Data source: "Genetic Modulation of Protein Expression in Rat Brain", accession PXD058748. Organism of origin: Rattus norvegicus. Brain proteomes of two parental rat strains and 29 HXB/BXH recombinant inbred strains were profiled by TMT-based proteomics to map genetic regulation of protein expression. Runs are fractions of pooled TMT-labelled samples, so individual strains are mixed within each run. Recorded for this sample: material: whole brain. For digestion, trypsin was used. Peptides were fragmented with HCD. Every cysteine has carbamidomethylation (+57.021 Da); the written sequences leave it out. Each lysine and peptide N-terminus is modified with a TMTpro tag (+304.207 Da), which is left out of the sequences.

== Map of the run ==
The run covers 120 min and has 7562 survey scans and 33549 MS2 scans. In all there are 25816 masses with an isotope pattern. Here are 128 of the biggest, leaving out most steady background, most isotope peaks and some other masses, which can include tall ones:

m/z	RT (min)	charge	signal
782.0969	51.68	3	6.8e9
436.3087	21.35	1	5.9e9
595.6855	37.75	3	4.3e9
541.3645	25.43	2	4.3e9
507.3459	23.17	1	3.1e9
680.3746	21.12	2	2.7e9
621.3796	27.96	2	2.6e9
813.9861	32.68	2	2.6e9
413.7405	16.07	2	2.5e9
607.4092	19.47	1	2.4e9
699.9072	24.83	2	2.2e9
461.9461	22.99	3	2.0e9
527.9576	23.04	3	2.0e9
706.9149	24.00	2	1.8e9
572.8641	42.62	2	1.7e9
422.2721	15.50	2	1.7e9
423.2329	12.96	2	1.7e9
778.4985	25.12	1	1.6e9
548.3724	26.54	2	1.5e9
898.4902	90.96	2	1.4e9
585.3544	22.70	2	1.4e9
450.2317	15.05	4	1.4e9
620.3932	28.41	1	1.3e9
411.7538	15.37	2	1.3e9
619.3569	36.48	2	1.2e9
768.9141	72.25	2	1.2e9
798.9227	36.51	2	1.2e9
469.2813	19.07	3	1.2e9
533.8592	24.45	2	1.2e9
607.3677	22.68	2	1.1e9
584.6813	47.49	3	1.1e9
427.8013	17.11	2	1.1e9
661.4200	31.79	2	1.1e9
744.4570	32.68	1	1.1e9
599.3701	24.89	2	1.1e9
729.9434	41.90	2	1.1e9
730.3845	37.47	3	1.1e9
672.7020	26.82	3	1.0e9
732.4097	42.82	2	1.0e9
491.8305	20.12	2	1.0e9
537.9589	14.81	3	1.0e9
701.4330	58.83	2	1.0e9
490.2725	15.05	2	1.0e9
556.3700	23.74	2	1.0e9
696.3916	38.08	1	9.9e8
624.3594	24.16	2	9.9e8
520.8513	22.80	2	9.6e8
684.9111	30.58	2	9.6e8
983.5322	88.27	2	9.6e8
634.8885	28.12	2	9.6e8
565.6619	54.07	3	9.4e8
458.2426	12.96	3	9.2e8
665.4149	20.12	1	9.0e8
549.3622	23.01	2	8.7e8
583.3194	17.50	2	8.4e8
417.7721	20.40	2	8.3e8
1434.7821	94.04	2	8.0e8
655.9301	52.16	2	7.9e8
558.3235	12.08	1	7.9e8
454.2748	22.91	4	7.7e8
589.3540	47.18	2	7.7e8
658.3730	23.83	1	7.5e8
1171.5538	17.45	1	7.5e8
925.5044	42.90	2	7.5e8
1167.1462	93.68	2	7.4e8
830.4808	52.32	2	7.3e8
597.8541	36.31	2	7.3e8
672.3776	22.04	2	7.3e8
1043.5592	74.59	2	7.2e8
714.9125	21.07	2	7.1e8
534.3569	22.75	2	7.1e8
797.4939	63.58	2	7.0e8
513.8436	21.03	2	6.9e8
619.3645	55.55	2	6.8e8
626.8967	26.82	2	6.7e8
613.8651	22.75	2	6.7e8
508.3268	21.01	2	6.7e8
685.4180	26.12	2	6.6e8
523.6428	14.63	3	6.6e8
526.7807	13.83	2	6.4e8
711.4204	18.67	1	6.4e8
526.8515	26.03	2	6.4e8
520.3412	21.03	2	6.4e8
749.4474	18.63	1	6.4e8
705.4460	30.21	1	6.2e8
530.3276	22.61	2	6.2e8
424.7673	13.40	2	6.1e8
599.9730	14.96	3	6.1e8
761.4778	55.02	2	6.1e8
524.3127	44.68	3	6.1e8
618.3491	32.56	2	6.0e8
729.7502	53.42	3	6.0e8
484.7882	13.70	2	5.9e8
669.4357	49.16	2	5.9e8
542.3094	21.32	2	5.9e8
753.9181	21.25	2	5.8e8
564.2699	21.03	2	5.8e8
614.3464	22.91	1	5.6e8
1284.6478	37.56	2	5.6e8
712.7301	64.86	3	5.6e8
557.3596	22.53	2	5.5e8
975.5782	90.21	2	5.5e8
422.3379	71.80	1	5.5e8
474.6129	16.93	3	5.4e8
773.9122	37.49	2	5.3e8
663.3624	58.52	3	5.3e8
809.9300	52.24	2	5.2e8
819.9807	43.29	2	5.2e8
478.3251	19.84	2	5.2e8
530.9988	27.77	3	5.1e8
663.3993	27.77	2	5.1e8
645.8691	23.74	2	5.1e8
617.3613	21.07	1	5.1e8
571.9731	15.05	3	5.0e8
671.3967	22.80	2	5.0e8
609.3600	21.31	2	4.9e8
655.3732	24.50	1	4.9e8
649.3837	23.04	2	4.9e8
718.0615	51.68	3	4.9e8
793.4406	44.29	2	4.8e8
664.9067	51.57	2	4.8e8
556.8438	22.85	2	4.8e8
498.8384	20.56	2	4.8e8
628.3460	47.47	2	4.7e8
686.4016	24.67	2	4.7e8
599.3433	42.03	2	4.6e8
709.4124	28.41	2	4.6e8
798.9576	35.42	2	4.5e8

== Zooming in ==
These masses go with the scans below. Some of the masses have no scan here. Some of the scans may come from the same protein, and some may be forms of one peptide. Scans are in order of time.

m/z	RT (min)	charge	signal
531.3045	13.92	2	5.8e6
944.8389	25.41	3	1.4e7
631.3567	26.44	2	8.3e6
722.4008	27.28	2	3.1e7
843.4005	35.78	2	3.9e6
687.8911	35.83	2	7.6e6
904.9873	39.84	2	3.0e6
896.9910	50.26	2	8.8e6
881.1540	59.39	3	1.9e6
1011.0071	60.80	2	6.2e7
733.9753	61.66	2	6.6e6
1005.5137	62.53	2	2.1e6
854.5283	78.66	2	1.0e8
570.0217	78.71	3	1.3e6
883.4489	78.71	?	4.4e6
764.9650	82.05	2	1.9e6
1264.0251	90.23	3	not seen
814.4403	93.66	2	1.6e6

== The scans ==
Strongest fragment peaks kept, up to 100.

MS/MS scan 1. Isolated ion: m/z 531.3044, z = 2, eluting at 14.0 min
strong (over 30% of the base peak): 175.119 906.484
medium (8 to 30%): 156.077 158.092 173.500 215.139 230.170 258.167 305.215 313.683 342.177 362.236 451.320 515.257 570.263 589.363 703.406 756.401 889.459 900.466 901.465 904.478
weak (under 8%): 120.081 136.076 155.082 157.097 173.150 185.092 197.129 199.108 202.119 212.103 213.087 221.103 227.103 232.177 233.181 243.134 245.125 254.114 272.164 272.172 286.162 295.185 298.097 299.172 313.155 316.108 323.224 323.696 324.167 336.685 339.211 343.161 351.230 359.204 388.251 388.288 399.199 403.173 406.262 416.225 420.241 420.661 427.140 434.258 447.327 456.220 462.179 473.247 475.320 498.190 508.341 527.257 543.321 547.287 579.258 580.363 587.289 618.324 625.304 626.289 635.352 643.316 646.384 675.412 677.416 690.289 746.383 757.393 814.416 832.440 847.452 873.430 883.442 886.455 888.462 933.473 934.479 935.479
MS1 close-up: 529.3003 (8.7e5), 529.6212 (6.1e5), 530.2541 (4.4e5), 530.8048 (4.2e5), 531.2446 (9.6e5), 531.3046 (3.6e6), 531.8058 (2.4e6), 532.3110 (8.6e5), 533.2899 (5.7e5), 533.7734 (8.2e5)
Assigned peaks: 158.092 [y(1)-NH3+]; 175.119 [y(1)+]; 212.103 [internal-GGP]; 245.125 [y(2)-NH3+]; 305.215 [intact tag]; 342.177 [y(3)-NH3+]; 359.204 [y(3)+]; 362.236 [b(1)+]; 399.199 [y(4)-NH3+]; 416.225 [y(4)+]; 447.327 [a(2)+]; 456.220 [y(5)-NH3+]; 473.247 [y(5)+]; 475.320 [b(2)+]; 570.263 [y(6)-NH3+]; 587.289 [y(6)+]; 589.363 [b(3)+]; 646.384 [b(4)+]; 675.412 [a(5)+]; 703.406 [b(5)+]
Ranking:
* GINGGPSR (confidence 99%)
From: Ataxin 2-like (Atxn2l, A0A0G2JYE0)

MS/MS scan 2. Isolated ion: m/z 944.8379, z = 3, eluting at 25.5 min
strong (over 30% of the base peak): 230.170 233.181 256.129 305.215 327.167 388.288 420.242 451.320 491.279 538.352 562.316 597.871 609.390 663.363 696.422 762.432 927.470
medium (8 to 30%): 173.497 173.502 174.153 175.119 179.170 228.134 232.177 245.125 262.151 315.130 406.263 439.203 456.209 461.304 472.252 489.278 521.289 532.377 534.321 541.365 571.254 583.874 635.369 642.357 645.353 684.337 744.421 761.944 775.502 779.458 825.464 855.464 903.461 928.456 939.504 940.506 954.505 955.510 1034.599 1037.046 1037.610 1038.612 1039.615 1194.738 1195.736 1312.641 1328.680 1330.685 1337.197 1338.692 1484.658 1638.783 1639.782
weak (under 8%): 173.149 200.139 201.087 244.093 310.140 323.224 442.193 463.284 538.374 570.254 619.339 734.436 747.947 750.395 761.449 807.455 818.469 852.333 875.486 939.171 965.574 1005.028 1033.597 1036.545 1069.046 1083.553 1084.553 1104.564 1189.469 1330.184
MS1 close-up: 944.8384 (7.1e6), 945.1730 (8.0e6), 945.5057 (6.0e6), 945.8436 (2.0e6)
Assigned peaks: 305.215 [intact tag]; 420.242 [b(1)+]; 442.193 [internal-PTEN]; 451.320 [y(1)+]; 463.284 [a(2)+]; 491.279 [b(2)+]; 534.321 [a(3)+]; 538.352 [y(2)+]; 562.316 [b(3)+]; 597.871 [b(6)++]; 609.390 [y(3)+]; 635.369 [a(4)+]; 645.353 [b(4)-H2O+]; 663.363 [b(4)+]; 696.422 [y(4)+]; 734.436 [a(5)+]; 744.421 [b(5)-H2O+]; 761.449 [b(9)++]; 761.944 [b(9)++ isotope]; 762.432 [b(5)+]; 807.455 [y(5)-H2O+]; 818.469 [b(10)++]; 825.464 [y(5)+]; 875.486 [b(11)++]; 939.171 [precursor-NH3+++]; 939.504 [precursor-NH3+++ isotope]; 954.505 [y(6)+]; 955.510 [y(6)+ isotope]; 1069.046 [b(14)++]; 1083.553 [y(7)+]; 1084.553 [y(7)+ isotope]; 1194.738 [b(6)+]; 1638.783 [y(12)+]; 1639.782 [y(12)+ isotope]
Ranking:
* DAATVKPTENNEEESASK (confidence 99%)
From: Eukaryotic translation initiation factor 5B (Eif5b, B2GUV7)

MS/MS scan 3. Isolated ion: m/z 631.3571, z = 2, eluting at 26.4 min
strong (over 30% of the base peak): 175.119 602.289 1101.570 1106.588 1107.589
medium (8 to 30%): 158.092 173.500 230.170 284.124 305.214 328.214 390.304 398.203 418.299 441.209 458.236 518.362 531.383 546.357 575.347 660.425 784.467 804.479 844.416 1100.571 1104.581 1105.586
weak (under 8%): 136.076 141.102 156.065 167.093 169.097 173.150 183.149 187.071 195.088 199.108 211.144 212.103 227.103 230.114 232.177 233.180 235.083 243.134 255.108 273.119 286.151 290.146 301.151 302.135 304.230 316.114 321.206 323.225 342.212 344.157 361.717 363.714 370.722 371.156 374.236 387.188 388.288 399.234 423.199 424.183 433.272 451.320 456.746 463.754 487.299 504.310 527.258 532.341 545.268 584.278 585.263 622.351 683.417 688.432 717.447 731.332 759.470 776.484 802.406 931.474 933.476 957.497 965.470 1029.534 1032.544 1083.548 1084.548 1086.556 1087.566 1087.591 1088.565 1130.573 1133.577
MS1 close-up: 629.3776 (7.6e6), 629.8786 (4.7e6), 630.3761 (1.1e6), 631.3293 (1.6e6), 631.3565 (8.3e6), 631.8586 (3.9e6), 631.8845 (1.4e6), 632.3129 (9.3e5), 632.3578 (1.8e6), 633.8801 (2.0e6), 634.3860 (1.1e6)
Assigned peaks: 158.092 [y(1)-NH3+]; 175.119 [y(1)+]; 273.119 [y(2)-NH3+]; 284.124 [internal-PAD]; 290.146 [y(2)+]; 305.214 [intact tag]; 344.157 [y(3)-NH3+]; 371.156 [internal-EGSP]; 387.188 [internal-IEGS]; 390.304 [a(1)+]; 418.299 [b(1)+]; 441.209 [y(4)-NH3+]; 458.236 [y(4)+]; 527.258 [y(5)-H2O+]; 531.383 [b(2)+]; 545.268 [y(5)+]; 584.278 [y(6)-H2O+]; 585.263 [y(6)-NH3+]; 602.289 [y(6)+]; 622.351 [precursor-H2O++]; 660.425 [b(3)+]; 717.447 [b(4)+]; 731.332 [y(7)+]; 776.484 [a(5)+]; 804.479 [b(5)+]; 844.416 [y(8)+]; 1087.591 [b(8)+]
Ranking:
* IIEGSPADR (confidence 99%)
From: Membrane-associated guanylate kinase, WW and PDZ domain-containing protein 1 (Magi1, Q4L1J4)

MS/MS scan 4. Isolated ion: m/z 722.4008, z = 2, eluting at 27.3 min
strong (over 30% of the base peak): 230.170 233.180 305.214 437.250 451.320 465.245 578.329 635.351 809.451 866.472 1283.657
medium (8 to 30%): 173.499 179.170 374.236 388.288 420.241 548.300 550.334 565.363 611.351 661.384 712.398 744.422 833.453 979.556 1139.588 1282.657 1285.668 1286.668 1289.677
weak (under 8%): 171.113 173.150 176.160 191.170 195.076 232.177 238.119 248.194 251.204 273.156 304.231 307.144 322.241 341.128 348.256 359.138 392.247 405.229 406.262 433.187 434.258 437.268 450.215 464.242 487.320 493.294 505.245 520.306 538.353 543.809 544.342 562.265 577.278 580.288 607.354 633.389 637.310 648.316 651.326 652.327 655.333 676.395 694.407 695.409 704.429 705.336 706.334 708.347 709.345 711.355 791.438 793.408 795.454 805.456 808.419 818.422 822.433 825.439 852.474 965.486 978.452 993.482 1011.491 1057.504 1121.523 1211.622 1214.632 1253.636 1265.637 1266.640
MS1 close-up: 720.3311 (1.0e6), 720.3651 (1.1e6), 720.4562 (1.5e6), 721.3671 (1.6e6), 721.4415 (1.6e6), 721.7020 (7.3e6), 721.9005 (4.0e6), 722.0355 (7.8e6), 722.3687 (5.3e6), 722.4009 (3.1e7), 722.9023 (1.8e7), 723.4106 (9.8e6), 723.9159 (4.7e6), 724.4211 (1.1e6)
Assigned peaks: 171.113 [internal-LG]; 305.214 [intact tag]; 341.128 [internal-PTC-H2O]; 359.138 [internal-PTC]; 405.229 [y(4)++]; 437.250 [a(1)+]; 451.320 [y(1)+]; 465.245 [b(1)+]; 550.334 [a(2)+]; 578.329 [b(2)+]; 607.354 [a(3)+]; 611.351 [y(2)+]; 635.351 [b(3)+]; 712.398 [y(3)+]; 791.438 [y(4)-H2O+]; 805.456 [a(5)+]; 809.451 [y(4)+]; 833.453 [b(5)+]; 866.472 [y(5)+]; 965.486 [a(6)+]; 979.556 [y(6)+]; 993.482 [b(6)+]
Ranking:
* CLGPTCK (confidence 99%)
From: Beta-adducin (Add2, Q05764)

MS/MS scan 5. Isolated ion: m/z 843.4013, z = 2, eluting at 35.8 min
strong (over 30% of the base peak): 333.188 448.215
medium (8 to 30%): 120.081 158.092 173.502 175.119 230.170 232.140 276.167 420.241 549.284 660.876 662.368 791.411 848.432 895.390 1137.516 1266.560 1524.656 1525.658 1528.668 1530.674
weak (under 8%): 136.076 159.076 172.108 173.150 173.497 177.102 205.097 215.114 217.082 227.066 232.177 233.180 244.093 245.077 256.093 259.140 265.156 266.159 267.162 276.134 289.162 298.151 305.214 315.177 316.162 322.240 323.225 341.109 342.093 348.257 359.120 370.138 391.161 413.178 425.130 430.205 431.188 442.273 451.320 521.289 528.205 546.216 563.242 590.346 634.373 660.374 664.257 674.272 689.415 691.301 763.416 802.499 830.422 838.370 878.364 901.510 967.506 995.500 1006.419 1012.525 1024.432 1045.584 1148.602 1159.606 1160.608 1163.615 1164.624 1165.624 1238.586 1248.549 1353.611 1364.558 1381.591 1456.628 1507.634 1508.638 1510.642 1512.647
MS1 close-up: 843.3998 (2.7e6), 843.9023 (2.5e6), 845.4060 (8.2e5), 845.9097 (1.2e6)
Assigned peaks: 120.081 [F immonium]; 158.092 [y(1)-NH3+]; 159.076 [internal-TG]; 175.119 [y(1)+]; 177.102 [internal-GF-CO]; 205.097 [internal-GF]; 215.114 [y(2)-NH3+]; 217.082 [internal-DT]; 232.140 [y(2)+]; 244.093 [internal-QD]; 276.134 [internal-FQ]; 305.214 [intact tag]; 315.177 [y(3)-H2O+]; 316.162 [y(3)-NH3+]; 333.188 [y(3)+]; 359.120 [internal-QDD]; 391.161 [internal-FQD]; 420.241 [b(1)+]; 430.205 [y(4)-H2O+]; 431.188 [y(4)-NH3+]; 448.215 [y(4)+]; 521.289 [a(2)+]; 546.216 [y(5)-NH3+]; 549.284 [b(2)+]; 563.242 [y(5)+]; 634.373 [a(3)+]; 662.368 [b(3)+]; 674.272 [y(6)-NH3+]; 691.301 [y(6)+]; 763.416 [a(4)+]; 791.411 [b(4)+]; 830.422 [b(5)-H2O+]; 838.370 [y(7)+]; 848.432 [b(5)+]; 878.364 [y(8)-NH3+]; 895.390 [y(8)+]; 967.506 [a(6)+]; 995.500 [b(6)+]; 1006.419 [y(9)-H2O+]; 1024.432 [y(9)+]; 1137.516 [y(10)+]; 1238.586 [b(8)+]; 1248.549 [y(11)-H2O+]; 1266.560 [y(11)+]; 1353.611 [b(9)+]
Ranking:
* DELEGFQDDTGR (confidence 99%)
From: Formin homology 2 domain containing 3 (Fhod3, F1LRX2)

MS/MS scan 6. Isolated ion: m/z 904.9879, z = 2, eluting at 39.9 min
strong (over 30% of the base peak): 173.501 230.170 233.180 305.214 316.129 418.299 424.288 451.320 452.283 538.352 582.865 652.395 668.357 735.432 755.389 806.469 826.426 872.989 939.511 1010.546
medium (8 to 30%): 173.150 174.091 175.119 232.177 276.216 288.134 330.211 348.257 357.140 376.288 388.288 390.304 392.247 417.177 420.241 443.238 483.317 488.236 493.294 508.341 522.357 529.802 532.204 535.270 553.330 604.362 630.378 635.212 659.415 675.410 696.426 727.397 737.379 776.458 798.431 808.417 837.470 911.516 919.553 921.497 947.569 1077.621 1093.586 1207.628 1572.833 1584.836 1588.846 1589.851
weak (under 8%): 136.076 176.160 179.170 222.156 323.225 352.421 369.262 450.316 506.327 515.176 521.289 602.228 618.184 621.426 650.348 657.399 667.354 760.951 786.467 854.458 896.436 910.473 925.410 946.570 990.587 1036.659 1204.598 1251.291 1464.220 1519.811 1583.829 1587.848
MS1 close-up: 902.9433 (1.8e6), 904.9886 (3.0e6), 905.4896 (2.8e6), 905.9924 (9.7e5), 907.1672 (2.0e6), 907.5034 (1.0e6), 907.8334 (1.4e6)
Assigned peaks: 305.214 [intact tag]; 424.288 [a(1)+]; 451.320 [y(1)+]; 452.283 [b(1)+]; 538.352 [y(2)+]; 553.330 [b(2)+]; 650.348 [b(3)-H2O+]; 652.395 [y(3)+]; 668.357 [b(3)+]; 727.397 [a(4)+]; 735.432 [y(4)-CH4SO+]; 737.379 [b(4)-H2O+]; 755.389 [b(4)+]; 798.431 [a(5)+]; 806.469 [y(5)-CH4SO+]; 808.417 [b(5)-H2O+]; 826.426 [b(5)+]; 872.989 [precursor-CH4SO++]; 911.516 [a(6)+]; 919.553 [y(6)-CH4SO+]; 921.497 [b(6)-H2O+]; 939.511 [b(6)+]; 990.587 [y(7)-CH4SO+]; 1010.546 [b(7)+]; 1077.621 [y(8)-CH4SO+]; 1093.586 [b(8)-CH4SO+]; 1207.628 [b(9)-CH4SO+]
Ranking:
* FTDSAIAM[Oxidation]NSK (confidence 99%)
From: Ataxin 2-like (Atxn2l, A0A0G2JYE0)

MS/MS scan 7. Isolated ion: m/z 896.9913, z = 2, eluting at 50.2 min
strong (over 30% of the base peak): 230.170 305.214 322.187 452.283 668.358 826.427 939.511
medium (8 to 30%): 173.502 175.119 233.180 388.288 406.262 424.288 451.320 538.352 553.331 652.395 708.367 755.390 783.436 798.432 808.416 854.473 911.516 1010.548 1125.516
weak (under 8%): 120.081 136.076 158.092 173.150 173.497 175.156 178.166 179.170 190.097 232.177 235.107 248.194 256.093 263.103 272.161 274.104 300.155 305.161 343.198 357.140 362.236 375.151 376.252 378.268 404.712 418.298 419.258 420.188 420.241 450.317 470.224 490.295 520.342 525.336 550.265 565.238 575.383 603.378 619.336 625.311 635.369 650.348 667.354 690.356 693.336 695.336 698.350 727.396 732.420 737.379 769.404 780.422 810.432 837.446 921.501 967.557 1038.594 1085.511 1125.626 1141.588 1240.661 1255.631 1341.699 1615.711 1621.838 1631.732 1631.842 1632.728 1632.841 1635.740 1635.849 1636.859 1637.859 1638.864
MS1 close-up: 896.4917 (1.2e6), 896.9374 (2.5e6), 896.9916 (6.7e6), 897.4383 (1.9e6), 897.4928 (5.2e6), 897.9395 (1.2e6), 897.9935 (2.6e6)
Relative to scan 6, this peptide measures about 15.99 Da lighter. The peaks in common include scan 6's b(3)+, b(4)+, b(5)+, b(6)+, b(7)+, y(1)+, y(2)+ and y(3)+.
Assigned peaks: 120.081 [F immonium]; 256.093 [internal-DSA-H2O]; 272.161 [internal-SAI]; 274.104 [internal-DSA]; 305.214 [intact tag]; 343.198 [internal-SAIA]; 375.151 [internal-TDSA]; 424.288 [a(1)+]; 451.320 [y(1)+]; 452.283 [b(1)+]; 520.342 [y(2)-H2O+]; 525.336 [a(2)+]; 538.352 [y(2)+]; 553.331 [b(2)+]; 635.369 [y(3)-NH3+]; 650.348 [b(3)-H2O+]; 652.395 [y(3)+]; 668.358 [b(3)+]; 727.396 [a(4)+]; 737.379 [b(4)-H2O+]; 755.390 [b(4)+]; 783.436 [y(4)+]; 798.432 [a(5)+]; 808.416 [b(5)-H2O+]; 826.427 [b(5)+]; 837.446 [y(5)-NH3+]; 854.473 [y(5)+]; 911.516 [a(6)+]; 921.501 [b(6)-H2O+]; 939.511 [b(6)+]; 967.557 [y(6)+]; 1010.548 [b(7)+]; 1038.594 [y(7)+]; 1125.626 [y(8)+]; 1141.588 [b(8)+]; 1240.661 [y(9)+]; 1255.631 [b(9)+]; 1341.699 [y(10)+]
Ranking:
* FTDSAIAMNSK (confidence 99%)
From: Ataxin 2-like (Atxn2l, A0A0G2JYE0)
Probable second peptide in the scan: TFDTNSDGTIDFR/2 at m/z 896.94, with 175.119 [y(1)+]; 322.187 [y(2)+]; 708.367 [y(6)+]; 769.404 [b(4)+]; 1085.511 [b(7)+]; 1125.516 [y(10)+]

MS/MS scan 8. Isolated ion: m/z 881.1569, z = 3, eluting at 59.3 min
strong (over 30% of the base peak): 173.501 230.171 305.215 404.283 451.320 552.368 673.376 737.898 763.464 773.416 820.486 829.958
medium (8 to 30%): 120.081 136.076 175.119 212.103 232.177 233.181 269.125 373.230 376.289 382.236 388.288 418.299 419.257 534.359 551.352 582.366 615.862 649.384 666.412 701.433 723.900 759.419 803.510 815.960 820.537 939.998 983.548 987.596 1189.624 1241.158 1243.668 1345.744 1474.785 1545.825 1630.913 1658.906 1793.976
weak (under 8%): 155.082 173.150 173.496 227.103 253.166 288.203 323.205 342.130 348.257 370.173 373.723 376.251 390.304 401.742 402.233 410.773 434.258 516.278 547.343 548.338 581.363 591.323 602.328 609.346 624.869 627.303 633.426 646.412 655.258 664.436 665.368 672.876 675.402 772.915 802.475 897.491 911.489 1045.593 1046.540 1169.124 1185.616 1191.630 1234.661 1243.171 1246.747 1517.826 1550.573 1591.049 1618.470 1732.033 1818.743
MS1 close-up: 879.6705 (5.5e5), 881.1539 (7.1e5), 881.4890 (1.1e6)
Assigned peaks: 120.081 [F immonium]; 136.076 [Y immonium]; 155.082 [internal-GP]; 212.103 [internal-PN]; 227.103 [internal-PE]; 269.125 [internal-GPN]; 305.215 [intact tag]; 342.130 [internal-PED]; 370.173 [internal-GPNT]; 373.230 [y(4)-H2O++]; 373.723 [y(4)-NH3++]; 376.289 [a(1)+]; 382.236 [y(4)++]; 401.742 [y(5)-H2O++]; 402.233 [y(5)-NH3++]; 404.283 [b(1)+]; 410.773 [b(4)++]; 451.320 [y(1)+]; 534.359 [y(2)-H2O+]; 551.352 [b(2)+]; 552.368 [y(2)+]; 615.862 [b(8)++]; 649.384 [y(3)-NH3+]; 655.258 [internal-PSPEDE]; 664.436 [b(3)+]; 666.412 [y(3)+]; 673.376 [b(9)++]; 737.898 [b(10)++]; 763.464 [y(4)+]; 773.416 [b(11)++]; 802.475 [y(5)-H2O+]; 803.510 [b(4)-NH3+]; 820.486 [y(5)+]; 820.537 [b(4)+]; 829.958 [b(12)++]; 911.489 [b(13)++]; 939.998 [b(14)++]; 983.548 [y(6)+]; 987.596 [b(6)-NH3+]; 1345.744 [b(9)+]; 1474.785 [b(10)+]; 1517.826 [a(11)+]; 1545.825 [b(11)+]; 1630.913 [a(12)+]; 1658.906 [b(12)+]
Ranking:
* VFLRPSPEDEAIYGPNTK (confidence 99%)
From: Tight junction protein 2 (Tjp2, A0ABK0LFN1)

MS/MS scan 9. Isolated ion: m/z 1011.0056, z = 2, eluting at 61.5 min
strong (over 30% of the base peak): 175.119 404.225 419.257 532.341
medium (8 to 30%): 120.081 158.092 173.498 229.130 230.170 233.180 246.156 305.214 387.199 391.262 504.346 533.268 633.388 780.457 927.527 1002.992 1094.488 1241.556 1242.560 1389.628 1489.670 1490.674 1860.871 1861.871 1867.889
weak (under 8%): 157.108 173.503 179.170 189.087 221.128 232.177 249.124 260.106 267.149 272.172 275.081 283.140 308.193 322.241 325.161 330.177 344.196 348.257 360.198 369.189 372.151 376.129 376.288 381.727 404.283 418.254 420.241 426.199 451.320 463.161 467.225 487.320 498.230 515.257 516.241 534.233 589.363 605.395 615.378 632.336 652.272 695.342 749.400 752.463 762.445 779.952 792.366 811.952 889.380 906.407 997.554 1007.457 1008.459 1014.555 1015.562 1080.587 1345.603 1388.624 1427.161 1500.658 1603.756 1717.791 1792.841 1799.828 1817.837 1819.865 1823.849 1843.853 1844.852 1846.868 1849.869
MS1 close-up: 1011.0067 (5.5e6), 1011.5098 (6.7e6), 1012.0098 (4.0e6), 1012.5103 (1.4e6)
Assigned peaks: 120.081 [F immonium]; 157.108 [y(1)-H2O+]; 158.092 [y(1)-NH3+]; 175.119 [y(1)+]; 189.087 [internal-ST]; 221.128 [internal-TF-CO]; 229.130 [y(2)-NH3+]; 246.156 [y(2)+]; 249.124 [internal-TF]; 260.106 [internal-CV]; 275.081 [internal-NC]; 305.214 [intact tag]; 330.177 [y(3)-NH3+]; 376.129 [internal-TNC]; 387.199 [y(4)-NH3+]; 391.262 [a(1)+]; 404.225 [y(4)+]; 419.257 [b(1)+]; 463.161 [internal-STNC]; 504.346 [a(2)+]; 515.257 [y(5)-H2O+]; 516.241 [y(5)-NH3+]; 532.341 [b(2)+]; 533.268 [y(5)+]; 605.395 [a(3)+]; 615.378 [b(3)-H2O+]; 632.336 [y(6)+]; 633.388 [b(3)+]; 752.463 [a(4)+]; 762.445 [b(4)-H2O+]; 780.457 [b(4)+]; 792.366 [y(7)+]; 889.380 [y(8)-NH3+]; 906.407 [y(8)+]; 927.527 [b(5)+]; 1007.457 [y(9)+]; 1014.555 [b(6)+]; 1015.562 [b(6)+ isotope]; 1094.488 [y(10)+]; 1241.556 [y(11)+]; 1388.624 [y(12)+]; 1489.670 [y(13)+]
Ranking:
* NITFFSTNCVEGTAR (confidence 99%)
From: Sodium/potassium-transporting ATPase subunit alpha-3 (Atp1a3, P06687)

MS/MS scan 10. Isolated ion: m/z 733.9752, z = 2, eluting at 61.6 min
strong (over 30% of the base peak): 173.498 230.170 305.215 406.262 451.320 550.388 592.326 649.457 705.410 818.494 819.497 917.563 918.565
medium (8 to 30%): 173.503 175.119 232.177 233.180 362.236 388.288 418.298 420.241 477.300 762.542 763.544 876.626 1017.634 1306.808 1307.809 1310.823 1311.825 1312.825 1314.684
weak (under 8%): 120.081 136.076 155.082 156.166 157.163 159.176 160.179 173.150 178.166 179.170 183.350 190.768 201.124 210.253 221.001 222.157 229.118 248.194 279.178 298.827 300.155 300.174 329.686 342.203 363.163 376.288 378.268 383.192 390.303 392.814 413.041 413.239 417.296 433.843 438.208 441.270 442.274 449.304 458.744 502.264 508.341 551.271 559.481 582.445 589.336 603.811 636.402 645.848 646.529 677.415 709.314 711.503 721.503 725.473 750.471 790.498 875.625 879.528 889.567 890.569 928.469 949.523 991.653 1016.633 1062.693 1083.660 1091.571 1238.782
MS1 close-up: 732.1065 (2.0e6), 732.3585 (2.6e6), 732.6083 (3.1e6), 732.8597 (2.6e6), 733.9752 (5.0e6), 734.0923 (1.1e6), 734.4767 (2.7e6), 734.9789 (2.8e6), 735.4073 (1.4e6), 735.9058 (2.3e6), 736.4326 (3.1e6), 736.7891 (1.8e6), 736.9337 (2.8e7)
Assigned peaks: 201.124 [internal-DL-CO]; 229.118 [internal-DL]; 300.155 [internal-ADL]; 305.215 [intact tag]; 342.203 [internal-DLL]; 378.268 [a(1)+]; 406.262 [b(1)+]; 413.239 [internal-ADLL]; 441.270 [internal-DLLV]; 449.304 [a(2)+]; 451.320 [y(1)+]; 477.300 [b(2)+]; 550.388 [y(2)+]; 592.326 [b(3)+]; 649.457 [y(3)+]; 677.415 [a(4)+]; 705.410 [b(4)+]; 762.542 [y(4)+]; 790.498 [a(5)+]; 818.494 [b(5)+]; 875.625 [y(5)+]; 889.567 [a(6)+]; 917.563 [b(6)+]; 1016.633 [b(7)+]
Ranking:
* TADLLVVK (confidence 99%)
From: Transporter (Slc6a2, A6KD51)

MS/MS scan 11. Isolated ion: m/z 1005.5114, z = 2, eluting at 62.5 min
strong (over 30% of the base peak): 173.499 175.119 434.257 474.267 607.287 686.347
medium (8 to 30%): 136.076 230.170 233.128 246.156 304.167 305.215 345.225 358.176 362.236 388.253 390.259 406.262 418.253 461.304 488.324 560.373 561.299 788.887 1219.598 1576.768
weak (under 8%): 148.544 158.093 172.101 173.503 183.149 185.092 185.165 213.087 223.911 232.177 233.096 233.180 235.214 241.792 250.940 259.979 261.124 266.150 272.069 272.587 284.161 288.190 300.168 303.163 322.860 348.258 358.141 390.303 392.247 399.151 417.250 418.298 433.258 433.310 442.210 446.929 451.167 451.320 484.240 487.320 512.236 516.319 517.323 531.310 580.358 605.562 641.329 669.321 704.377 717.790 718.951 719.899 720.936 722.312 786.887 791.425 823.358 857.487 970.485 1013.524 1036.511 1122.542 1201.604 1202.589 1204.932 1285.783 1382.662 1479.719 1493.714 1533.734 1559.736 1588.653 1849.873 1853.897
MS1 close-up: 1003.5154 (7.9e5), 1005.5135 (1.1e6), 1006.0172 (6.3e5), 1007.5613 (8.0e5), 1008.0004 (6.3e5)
Assigned peaks: 136.076 [Y immonium]; 158.093 [y(1)-NH3+]; 175.119 [y(1)+]; 266.150 [internal-PSV-H2O]; 284.161 [internal-PSV]; 305.215 [intact tag]; 358.176 [internal-PPY]; 406.262 [a(1)+]; 434.257 [b(1)+]; 531.310 [b(2)+]; 607.287 [y(5)+]; 641.329 [internal-PPYPSV]; 722.312 [y(6)+]; 788.887 [y(14)++]; 791.425 [b(4)+]; 823.358 [y(7)+]; 1122.542 [y(10)+]; 1219.598 [y(11)+]; 1382.662 [y(12)+]; 1479.719 [y(13)+]; 1559.736 [y(14)-NH3+]; 1576.768 [y(14)+]
Ranking:
* EPPYPSVLTDATMER (confidence 99%)
From: Pleckstrin homology domain-containing family M member 2 (Plekhm2, D4A932)

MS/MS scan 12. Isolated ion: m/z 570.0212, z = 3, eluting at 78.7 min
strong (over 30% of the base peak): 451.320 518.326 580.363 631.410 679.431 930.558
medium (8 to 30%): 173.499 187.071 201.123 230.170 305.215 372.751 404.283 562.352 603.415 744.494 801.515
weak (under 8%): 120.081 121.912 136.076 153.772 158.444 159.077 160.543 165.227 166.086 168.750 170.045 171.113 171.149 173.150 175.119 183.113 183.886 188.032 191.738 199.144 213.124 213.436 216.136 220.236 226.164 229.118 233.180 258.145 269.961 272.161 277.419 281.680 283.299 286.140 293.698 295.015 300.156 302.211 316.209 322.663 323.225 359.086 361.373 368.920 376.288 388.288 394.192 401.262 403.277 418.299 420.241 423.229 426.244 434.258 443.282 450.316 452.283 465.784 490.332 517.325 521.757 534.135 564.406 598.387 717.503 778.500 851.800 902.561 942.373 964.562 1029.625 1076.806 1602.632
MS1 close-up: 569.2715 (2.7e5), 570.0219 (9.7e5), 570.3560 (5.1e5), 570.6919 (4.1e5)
Assigned peaks: 159.077 [internal-GE-CO]; 171.113 [internal-LG]; 171.149 [internal-VV-CO]; 187.071 [internal-GE]; 199.144 [internal-VV]; 201.123 [internal-EV-CO]; 226.164 [y(1)++]; 229.118 [internal-EV]; 281.680 [y(2)-H2O++]; 286.140 [internal-GEV]; 300.156 [internal-LGE]; 305.215 [intact tag]; 376.288 [a(1)+]; 404.283 [b(1)+]; 451.320 [y(1)+]; 490.332 [a(2)+]; 518.326 [b(2)+]; 562.352 [y(2)-H2O+]; 580.363 [y(2)+]; 603.415 [a(3)+]; 631.410 [b(3)+]; 679.431 [y(3)+]; 744.494 [b(4)+]; 778.500 [y(4)+]; 801.515 [b(5)+]; 902.561 [a(6)+]; 930.558 [b(6)+]; 964.562 [y(6)+]; 1029.625 [b(7)+]
Ranking:
* VNILGEVVEK (confidence 99%)
From: Beta-adducin (Add2, Q05764)

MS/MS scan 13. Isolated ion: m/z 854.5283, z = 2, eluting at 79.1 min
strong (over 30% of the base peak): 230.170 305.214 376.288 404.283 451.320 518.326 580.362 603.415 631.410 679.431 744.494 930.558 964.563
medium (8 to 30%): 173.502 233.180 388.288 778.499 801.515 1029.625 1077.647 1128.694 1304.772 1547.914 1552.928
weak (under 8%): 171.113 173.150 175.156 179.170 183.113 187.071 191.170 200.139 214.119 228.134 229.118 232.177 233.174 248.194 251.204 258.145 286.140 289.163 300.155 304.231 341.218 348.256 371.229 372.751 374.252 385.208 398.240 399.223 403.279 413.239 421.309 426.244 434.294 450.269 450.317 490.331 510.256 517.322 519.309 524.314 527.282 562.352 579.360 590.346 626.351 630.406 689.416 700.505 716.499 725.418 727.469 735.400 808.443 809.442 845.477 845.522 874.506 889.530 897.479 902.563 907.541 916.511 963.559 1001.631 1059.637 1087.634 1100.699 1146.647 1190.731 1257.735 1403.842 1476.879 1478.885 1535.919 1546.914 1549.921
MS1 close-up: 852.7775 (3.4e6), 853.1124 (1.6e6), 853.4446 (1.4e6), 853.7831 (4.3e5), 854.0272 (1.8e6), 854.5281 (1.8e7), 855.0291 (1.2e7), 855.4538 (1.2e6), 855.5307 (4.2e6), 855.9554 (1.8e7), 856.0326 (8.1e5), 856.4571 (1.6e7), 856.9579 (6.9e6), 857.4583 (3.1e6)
Same neutral mass as scan 12, at another charge and at about the same time. The peaks in common include that scan's b(5)+, b(6)+, b(7)+, y(1)+, y(2)+, y(3)+, y(4)+ and y(6)+.
Assigned peaks: 171.113 [internal-LG]; 187.071 [internal-GE]; 200.139 [internal-NI-CO]; 228.134 [internal-NI]; 229.118 [internal-EV]; 286.140 [internal-GEV]; 300.155 [internal-LGE]; 305.214 [intact tag]; 341.218 [internal-NIL]; 376.288 [a(1)+]; 385.208 [internal-GEVV]; 398.240 [internal-NILG]; 399.223 [internal-LGEV]; 404.283 [b(1)+]; 413.239 [internal-ILGE]; 434.294 [y(1)-NH3+]; 451.320 [y(1)+]; 490.331 [a(2)+]; 518.326 [b(2)+]; 562.352 [y(2)-H2O+]; 580.362 [y(2)+]; 603.415 [a(3)+]; 631.410 [b(3)+]; 679.431 [y(3)+]; 716.499 [a(4)+]; 727.469 [b(4)-NH3+]; 744.494 [b(4)+]; 778.499 [y(4)+]; 801.515 [b(5)+]; 845.522 [precursor-H2O++]; 889.530 [y(5)-H2O+]; 902.563 [a(6)+]; 907.541 [y(5)+]; 930.558 [b(6)+]; 964.563 [y(6)+]; 1001.631 [a(7)+]; 1029.625 [b(7)+]; 1059.637 [y(7)-H2O+]; 1077.647 [y(7)+]; 1100.699 [a(8)+]; 1128.694 [b(8)+]; 1190.731 [y(8)+]; 1257.735 [b(9)+]; 1304.772 [y(9)+]
Ranking:
* VNILGEVVEK (confidence 99%)
From: Beta-adducin (Add2, Q05764)

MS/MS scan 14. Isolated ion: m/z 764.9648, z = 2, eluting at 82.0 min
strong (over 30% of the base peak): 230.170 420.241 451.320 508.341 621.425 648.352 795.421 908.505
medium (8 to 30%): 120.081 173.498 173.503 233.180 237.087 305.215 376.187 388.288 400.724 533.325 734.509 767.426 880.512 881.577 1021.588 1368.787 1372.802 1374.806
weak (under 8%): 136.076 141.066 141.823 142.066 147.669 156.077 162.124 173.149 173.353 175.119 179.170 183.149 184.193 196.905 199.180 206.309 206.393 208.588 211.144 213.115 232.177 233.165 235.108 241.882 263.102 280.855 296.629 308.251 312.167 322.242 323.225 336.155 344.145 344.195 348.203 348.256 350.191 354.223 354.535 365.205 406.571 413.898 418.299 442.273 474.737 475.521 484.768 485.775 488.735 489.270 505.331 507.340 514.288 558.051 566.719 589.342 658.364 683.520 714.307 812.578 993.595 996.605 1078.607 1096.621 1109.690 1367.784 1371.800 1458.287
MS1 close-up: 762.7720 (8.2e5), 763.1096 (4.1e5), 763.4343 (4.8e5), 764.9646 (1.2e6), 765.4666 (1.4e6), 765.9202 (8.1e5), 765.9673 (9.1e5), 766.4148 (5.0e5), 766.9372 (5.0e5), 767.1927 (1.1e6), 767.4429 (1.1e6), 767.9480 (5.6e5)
Assigned peaks: 120.081 [F immonium]; 235.108 [internal-DF-CO]; 263.102 [internal-DF]; 305.215 [intact tag]; 376.187 [internal-IDF]; 420.241 [b(1)+]; 451.320 [y(1)+]; 489.270 [internal-IDFL]; 505.331 [a(2)+]; 508.341 [y(2)+]; 533.325 [b(2)+]; 621.425 [y(3)+]; 648.352 [b(3)+]; 734.509 [y(4)+]; 767.426 [a(4)+]; 795.421 [b(4)+]; 880.512 [a(5)+]; 881.577 [y(5)+]; 908.505 [b(5)+]; 993.595 [a(6)+]; 996.605 [y(6)+]; 1021.588 [b(6)+]; 1078.607 [b(7)+]; 1109.690 [y(7)+]
Ranking:
* DIDFLIGK (confidence 99%)
From: RING-type E3 ubiquitin transferase (Trim36, F1LY63)

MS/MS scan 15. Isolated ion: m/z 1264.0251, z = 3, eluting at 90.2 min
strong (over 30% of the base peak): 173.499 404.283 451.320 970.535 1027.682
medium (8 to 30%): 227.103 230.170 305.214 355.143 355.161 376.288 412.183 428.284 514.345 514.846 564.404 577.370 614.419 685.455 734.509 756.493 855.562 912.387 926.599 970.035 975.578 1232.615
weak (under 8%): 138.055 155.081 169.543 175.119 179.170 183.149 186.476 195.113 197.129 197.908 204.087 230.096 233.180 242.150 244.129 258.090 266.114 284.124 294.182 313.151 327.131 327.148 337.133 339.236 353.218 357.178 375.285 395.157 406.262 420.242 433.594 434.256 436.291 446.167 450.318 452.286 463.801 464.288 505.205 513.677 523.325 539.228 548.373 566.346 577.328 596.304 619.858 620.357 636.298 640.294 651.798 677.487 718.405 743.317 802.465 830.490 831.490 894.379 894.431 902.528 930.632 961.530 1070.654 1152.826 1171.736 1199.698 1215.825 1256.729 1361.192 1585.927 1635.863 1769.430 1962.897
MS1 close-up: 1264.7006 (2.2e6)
Assigned peaks: 155.081 [internal-GP]; 195.113 [internal-PP]; 197.129 [internal-PV]; 227.103 [internal-PE]; 230.096 [internal-PC-CO]; 242.150 [internal-QL]; 258.090 [internal-PC]; 266.114 [internal-EGP-H2O]; 284.124 [internal-EGP]; 294.182 [internal-PPV]; 305.214 [intact tag]; 313.151 [internal-PSQ]; 353.218 [internal-PLAA]; 355.143 [internal-PPC]; 355.161 [internal-PEQ]; 376.288 [a(1)+]; 404.283 [b(1)+]; 412.183 [internal-GPEQ]; 451.320 [y(1)+]; 452.286 [internal-PLAAV]; 464.288 [internal-PPVGL]; 514.345 [y(7)++]; 514.846 [y(7)++ isotope]; 523.325 [internal-PLAAVA]; 539.228 [internal-PPCPS]; 564.404 [y(2)+]; 577.370 [y(9)-H2O++]; 596.304 [internal-PEQLQ]; 614.419 [b(3)+]; 677.487 [y(3)+]; 685.455 [b(4)+]; 734.509 [y(4)+]; 756.493 [b(5)+]; 855.562 [b(6)+]; 926.599 [b(7)+]; 930.632 [y(6)+]; 961.530 [y(16)-NH3++]; 970.035 [y(16)++]; 970.535 [y(16)++ isotope]; 1027.682 [y(7)+]; 1070.654 [b(9)+]; 1171.736 [y(9)+]; 1199.698 [b(10)+]
Ranking:
* VPLAAVAGSEGPEQLQPPCPSQTGSPPVGLIK (confidence 99%)
From: Ataxin 2-like (Atxn2l, A0A0G2JYE0)

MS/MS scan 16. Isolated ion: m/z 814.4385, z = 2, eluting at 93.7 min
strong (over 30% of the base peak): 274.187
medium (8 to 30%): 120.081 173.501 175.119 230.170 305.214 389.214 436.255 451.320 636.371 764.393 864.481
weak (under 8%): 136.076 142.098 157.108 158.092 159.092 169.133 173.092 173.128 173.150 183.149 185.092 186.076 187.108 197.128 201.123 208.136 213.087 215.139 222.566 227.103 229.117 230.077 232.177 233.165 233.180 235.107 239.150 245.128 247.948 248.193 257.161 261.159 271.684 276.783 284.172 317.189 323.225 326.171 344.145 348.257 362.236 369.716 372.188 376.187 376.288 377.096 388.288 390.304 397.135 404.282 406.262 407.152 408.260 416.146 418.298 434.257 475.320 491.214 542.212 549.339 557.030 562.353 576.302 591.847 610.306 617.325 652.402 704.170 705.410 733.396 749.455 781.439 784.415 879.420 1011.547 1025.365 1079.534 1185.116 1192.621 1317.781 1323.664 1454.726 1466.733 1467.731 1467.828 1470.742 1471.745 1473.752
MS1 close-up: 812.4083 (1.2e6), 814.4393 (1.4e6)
Assigned peaks: 120.081 [F immonium]; 157.108 [y(1)-H2O+]; 158.092 [y(1)-NH3+]; 173.128 [internal-LS-CO]; 175.119 [y(1)+]; 201.123 [internal-LS]; 229.117 [internal-LD]; 233.165 [internal-FL-CO]; 257.161 [y(2)-NH3+]; 261.159 [internal-FL]; 274.187 [y(2)+]; 305.214 [intact tag]; 344.145 [internal-LDD]; 372.188 [y(3)-NH3+]; 376.187 [internal-LDF]; 389.214 [y(3)+]; 408.260 [a(1)+]; 436.255 [b(1)+]; 491.214 [internal-DFLD]; 549.339 [b(2)+]; 617.325 [y(5)+]; 636.371 [b(3)+]; 749.455 [b(4)+]; 764.393 [y(6)+]; 864.481 [b(5)+]; 879.420 [y(7)+]; 1011.547 [b(6)+]; 1079.534 [y(9)+]; 1192.621 [y(10)+]
Ranking:
* MLSLDFLDDVR (confidence 99%)
From: Signal peptidase complex catalytic subunit SEC11A (Sec11a, P42667)

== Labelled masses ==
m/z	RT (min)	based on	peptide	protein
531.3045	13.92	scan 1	GINGGPSR	Atxn2l
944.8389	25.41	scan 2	DAATVKPTENNEEESASK	Eif5b
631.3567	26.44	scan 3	IIEGSPADR	Magi1
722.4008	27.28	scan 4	CLGPTCK	Add2
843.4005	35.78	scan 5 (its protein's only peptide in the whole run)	DELEGFQDDTGR	Fhod3 (rests on one peptide)
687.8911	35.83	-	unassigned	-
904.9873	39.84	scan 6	FTDSAIAM[Oxidation]NSK	Atxn2l
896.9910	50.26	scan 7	FTDSAIAMNSK	Atxn2l
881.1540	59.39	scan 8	VFLRPSPEDEAIYGPNTK	Tjp2
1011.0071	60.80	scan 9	NITFFSTNCVEGTAR	Atp1a3
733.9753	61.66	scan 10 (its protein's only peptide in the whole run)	TADLLVVK	Slc6a2 (rests on one peptide)
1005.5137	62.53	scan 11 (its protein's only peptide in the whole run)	EPPYPSVLTDATMER	Plekhm2 (rests on one peptide)
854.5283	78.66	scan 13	VNILGEVVEK	Add2
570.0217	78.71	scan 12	VNILGEVVEK	Add2
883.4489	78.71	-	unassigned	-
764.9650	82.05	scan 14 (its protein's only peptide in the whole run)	DIDFLIGK	Trim36 (rests on one peptide)
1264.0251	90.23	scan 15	VPLAAVAGSEGPEQLQPPCPSQTGSPPVGLIK	Atxn2l
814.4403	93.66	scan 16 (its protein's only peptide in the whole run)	MLSLDFLDDVR	Sec11a (rests on one peptide)

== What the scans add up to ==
- Scans 1, 6, 7 and 15: 3 peptides of Ataxin 2-like (Atxn2l, A0A0G2JYE0). These scans cover residues 206-216, 398-405 and 607-638 of its 1096 residues.
- Scans 4, 12 and 13: 2 peptides of Beta-adducin (Add2, Q05764). These scans cover residues 188-197 and 277-283 of its 725 residues.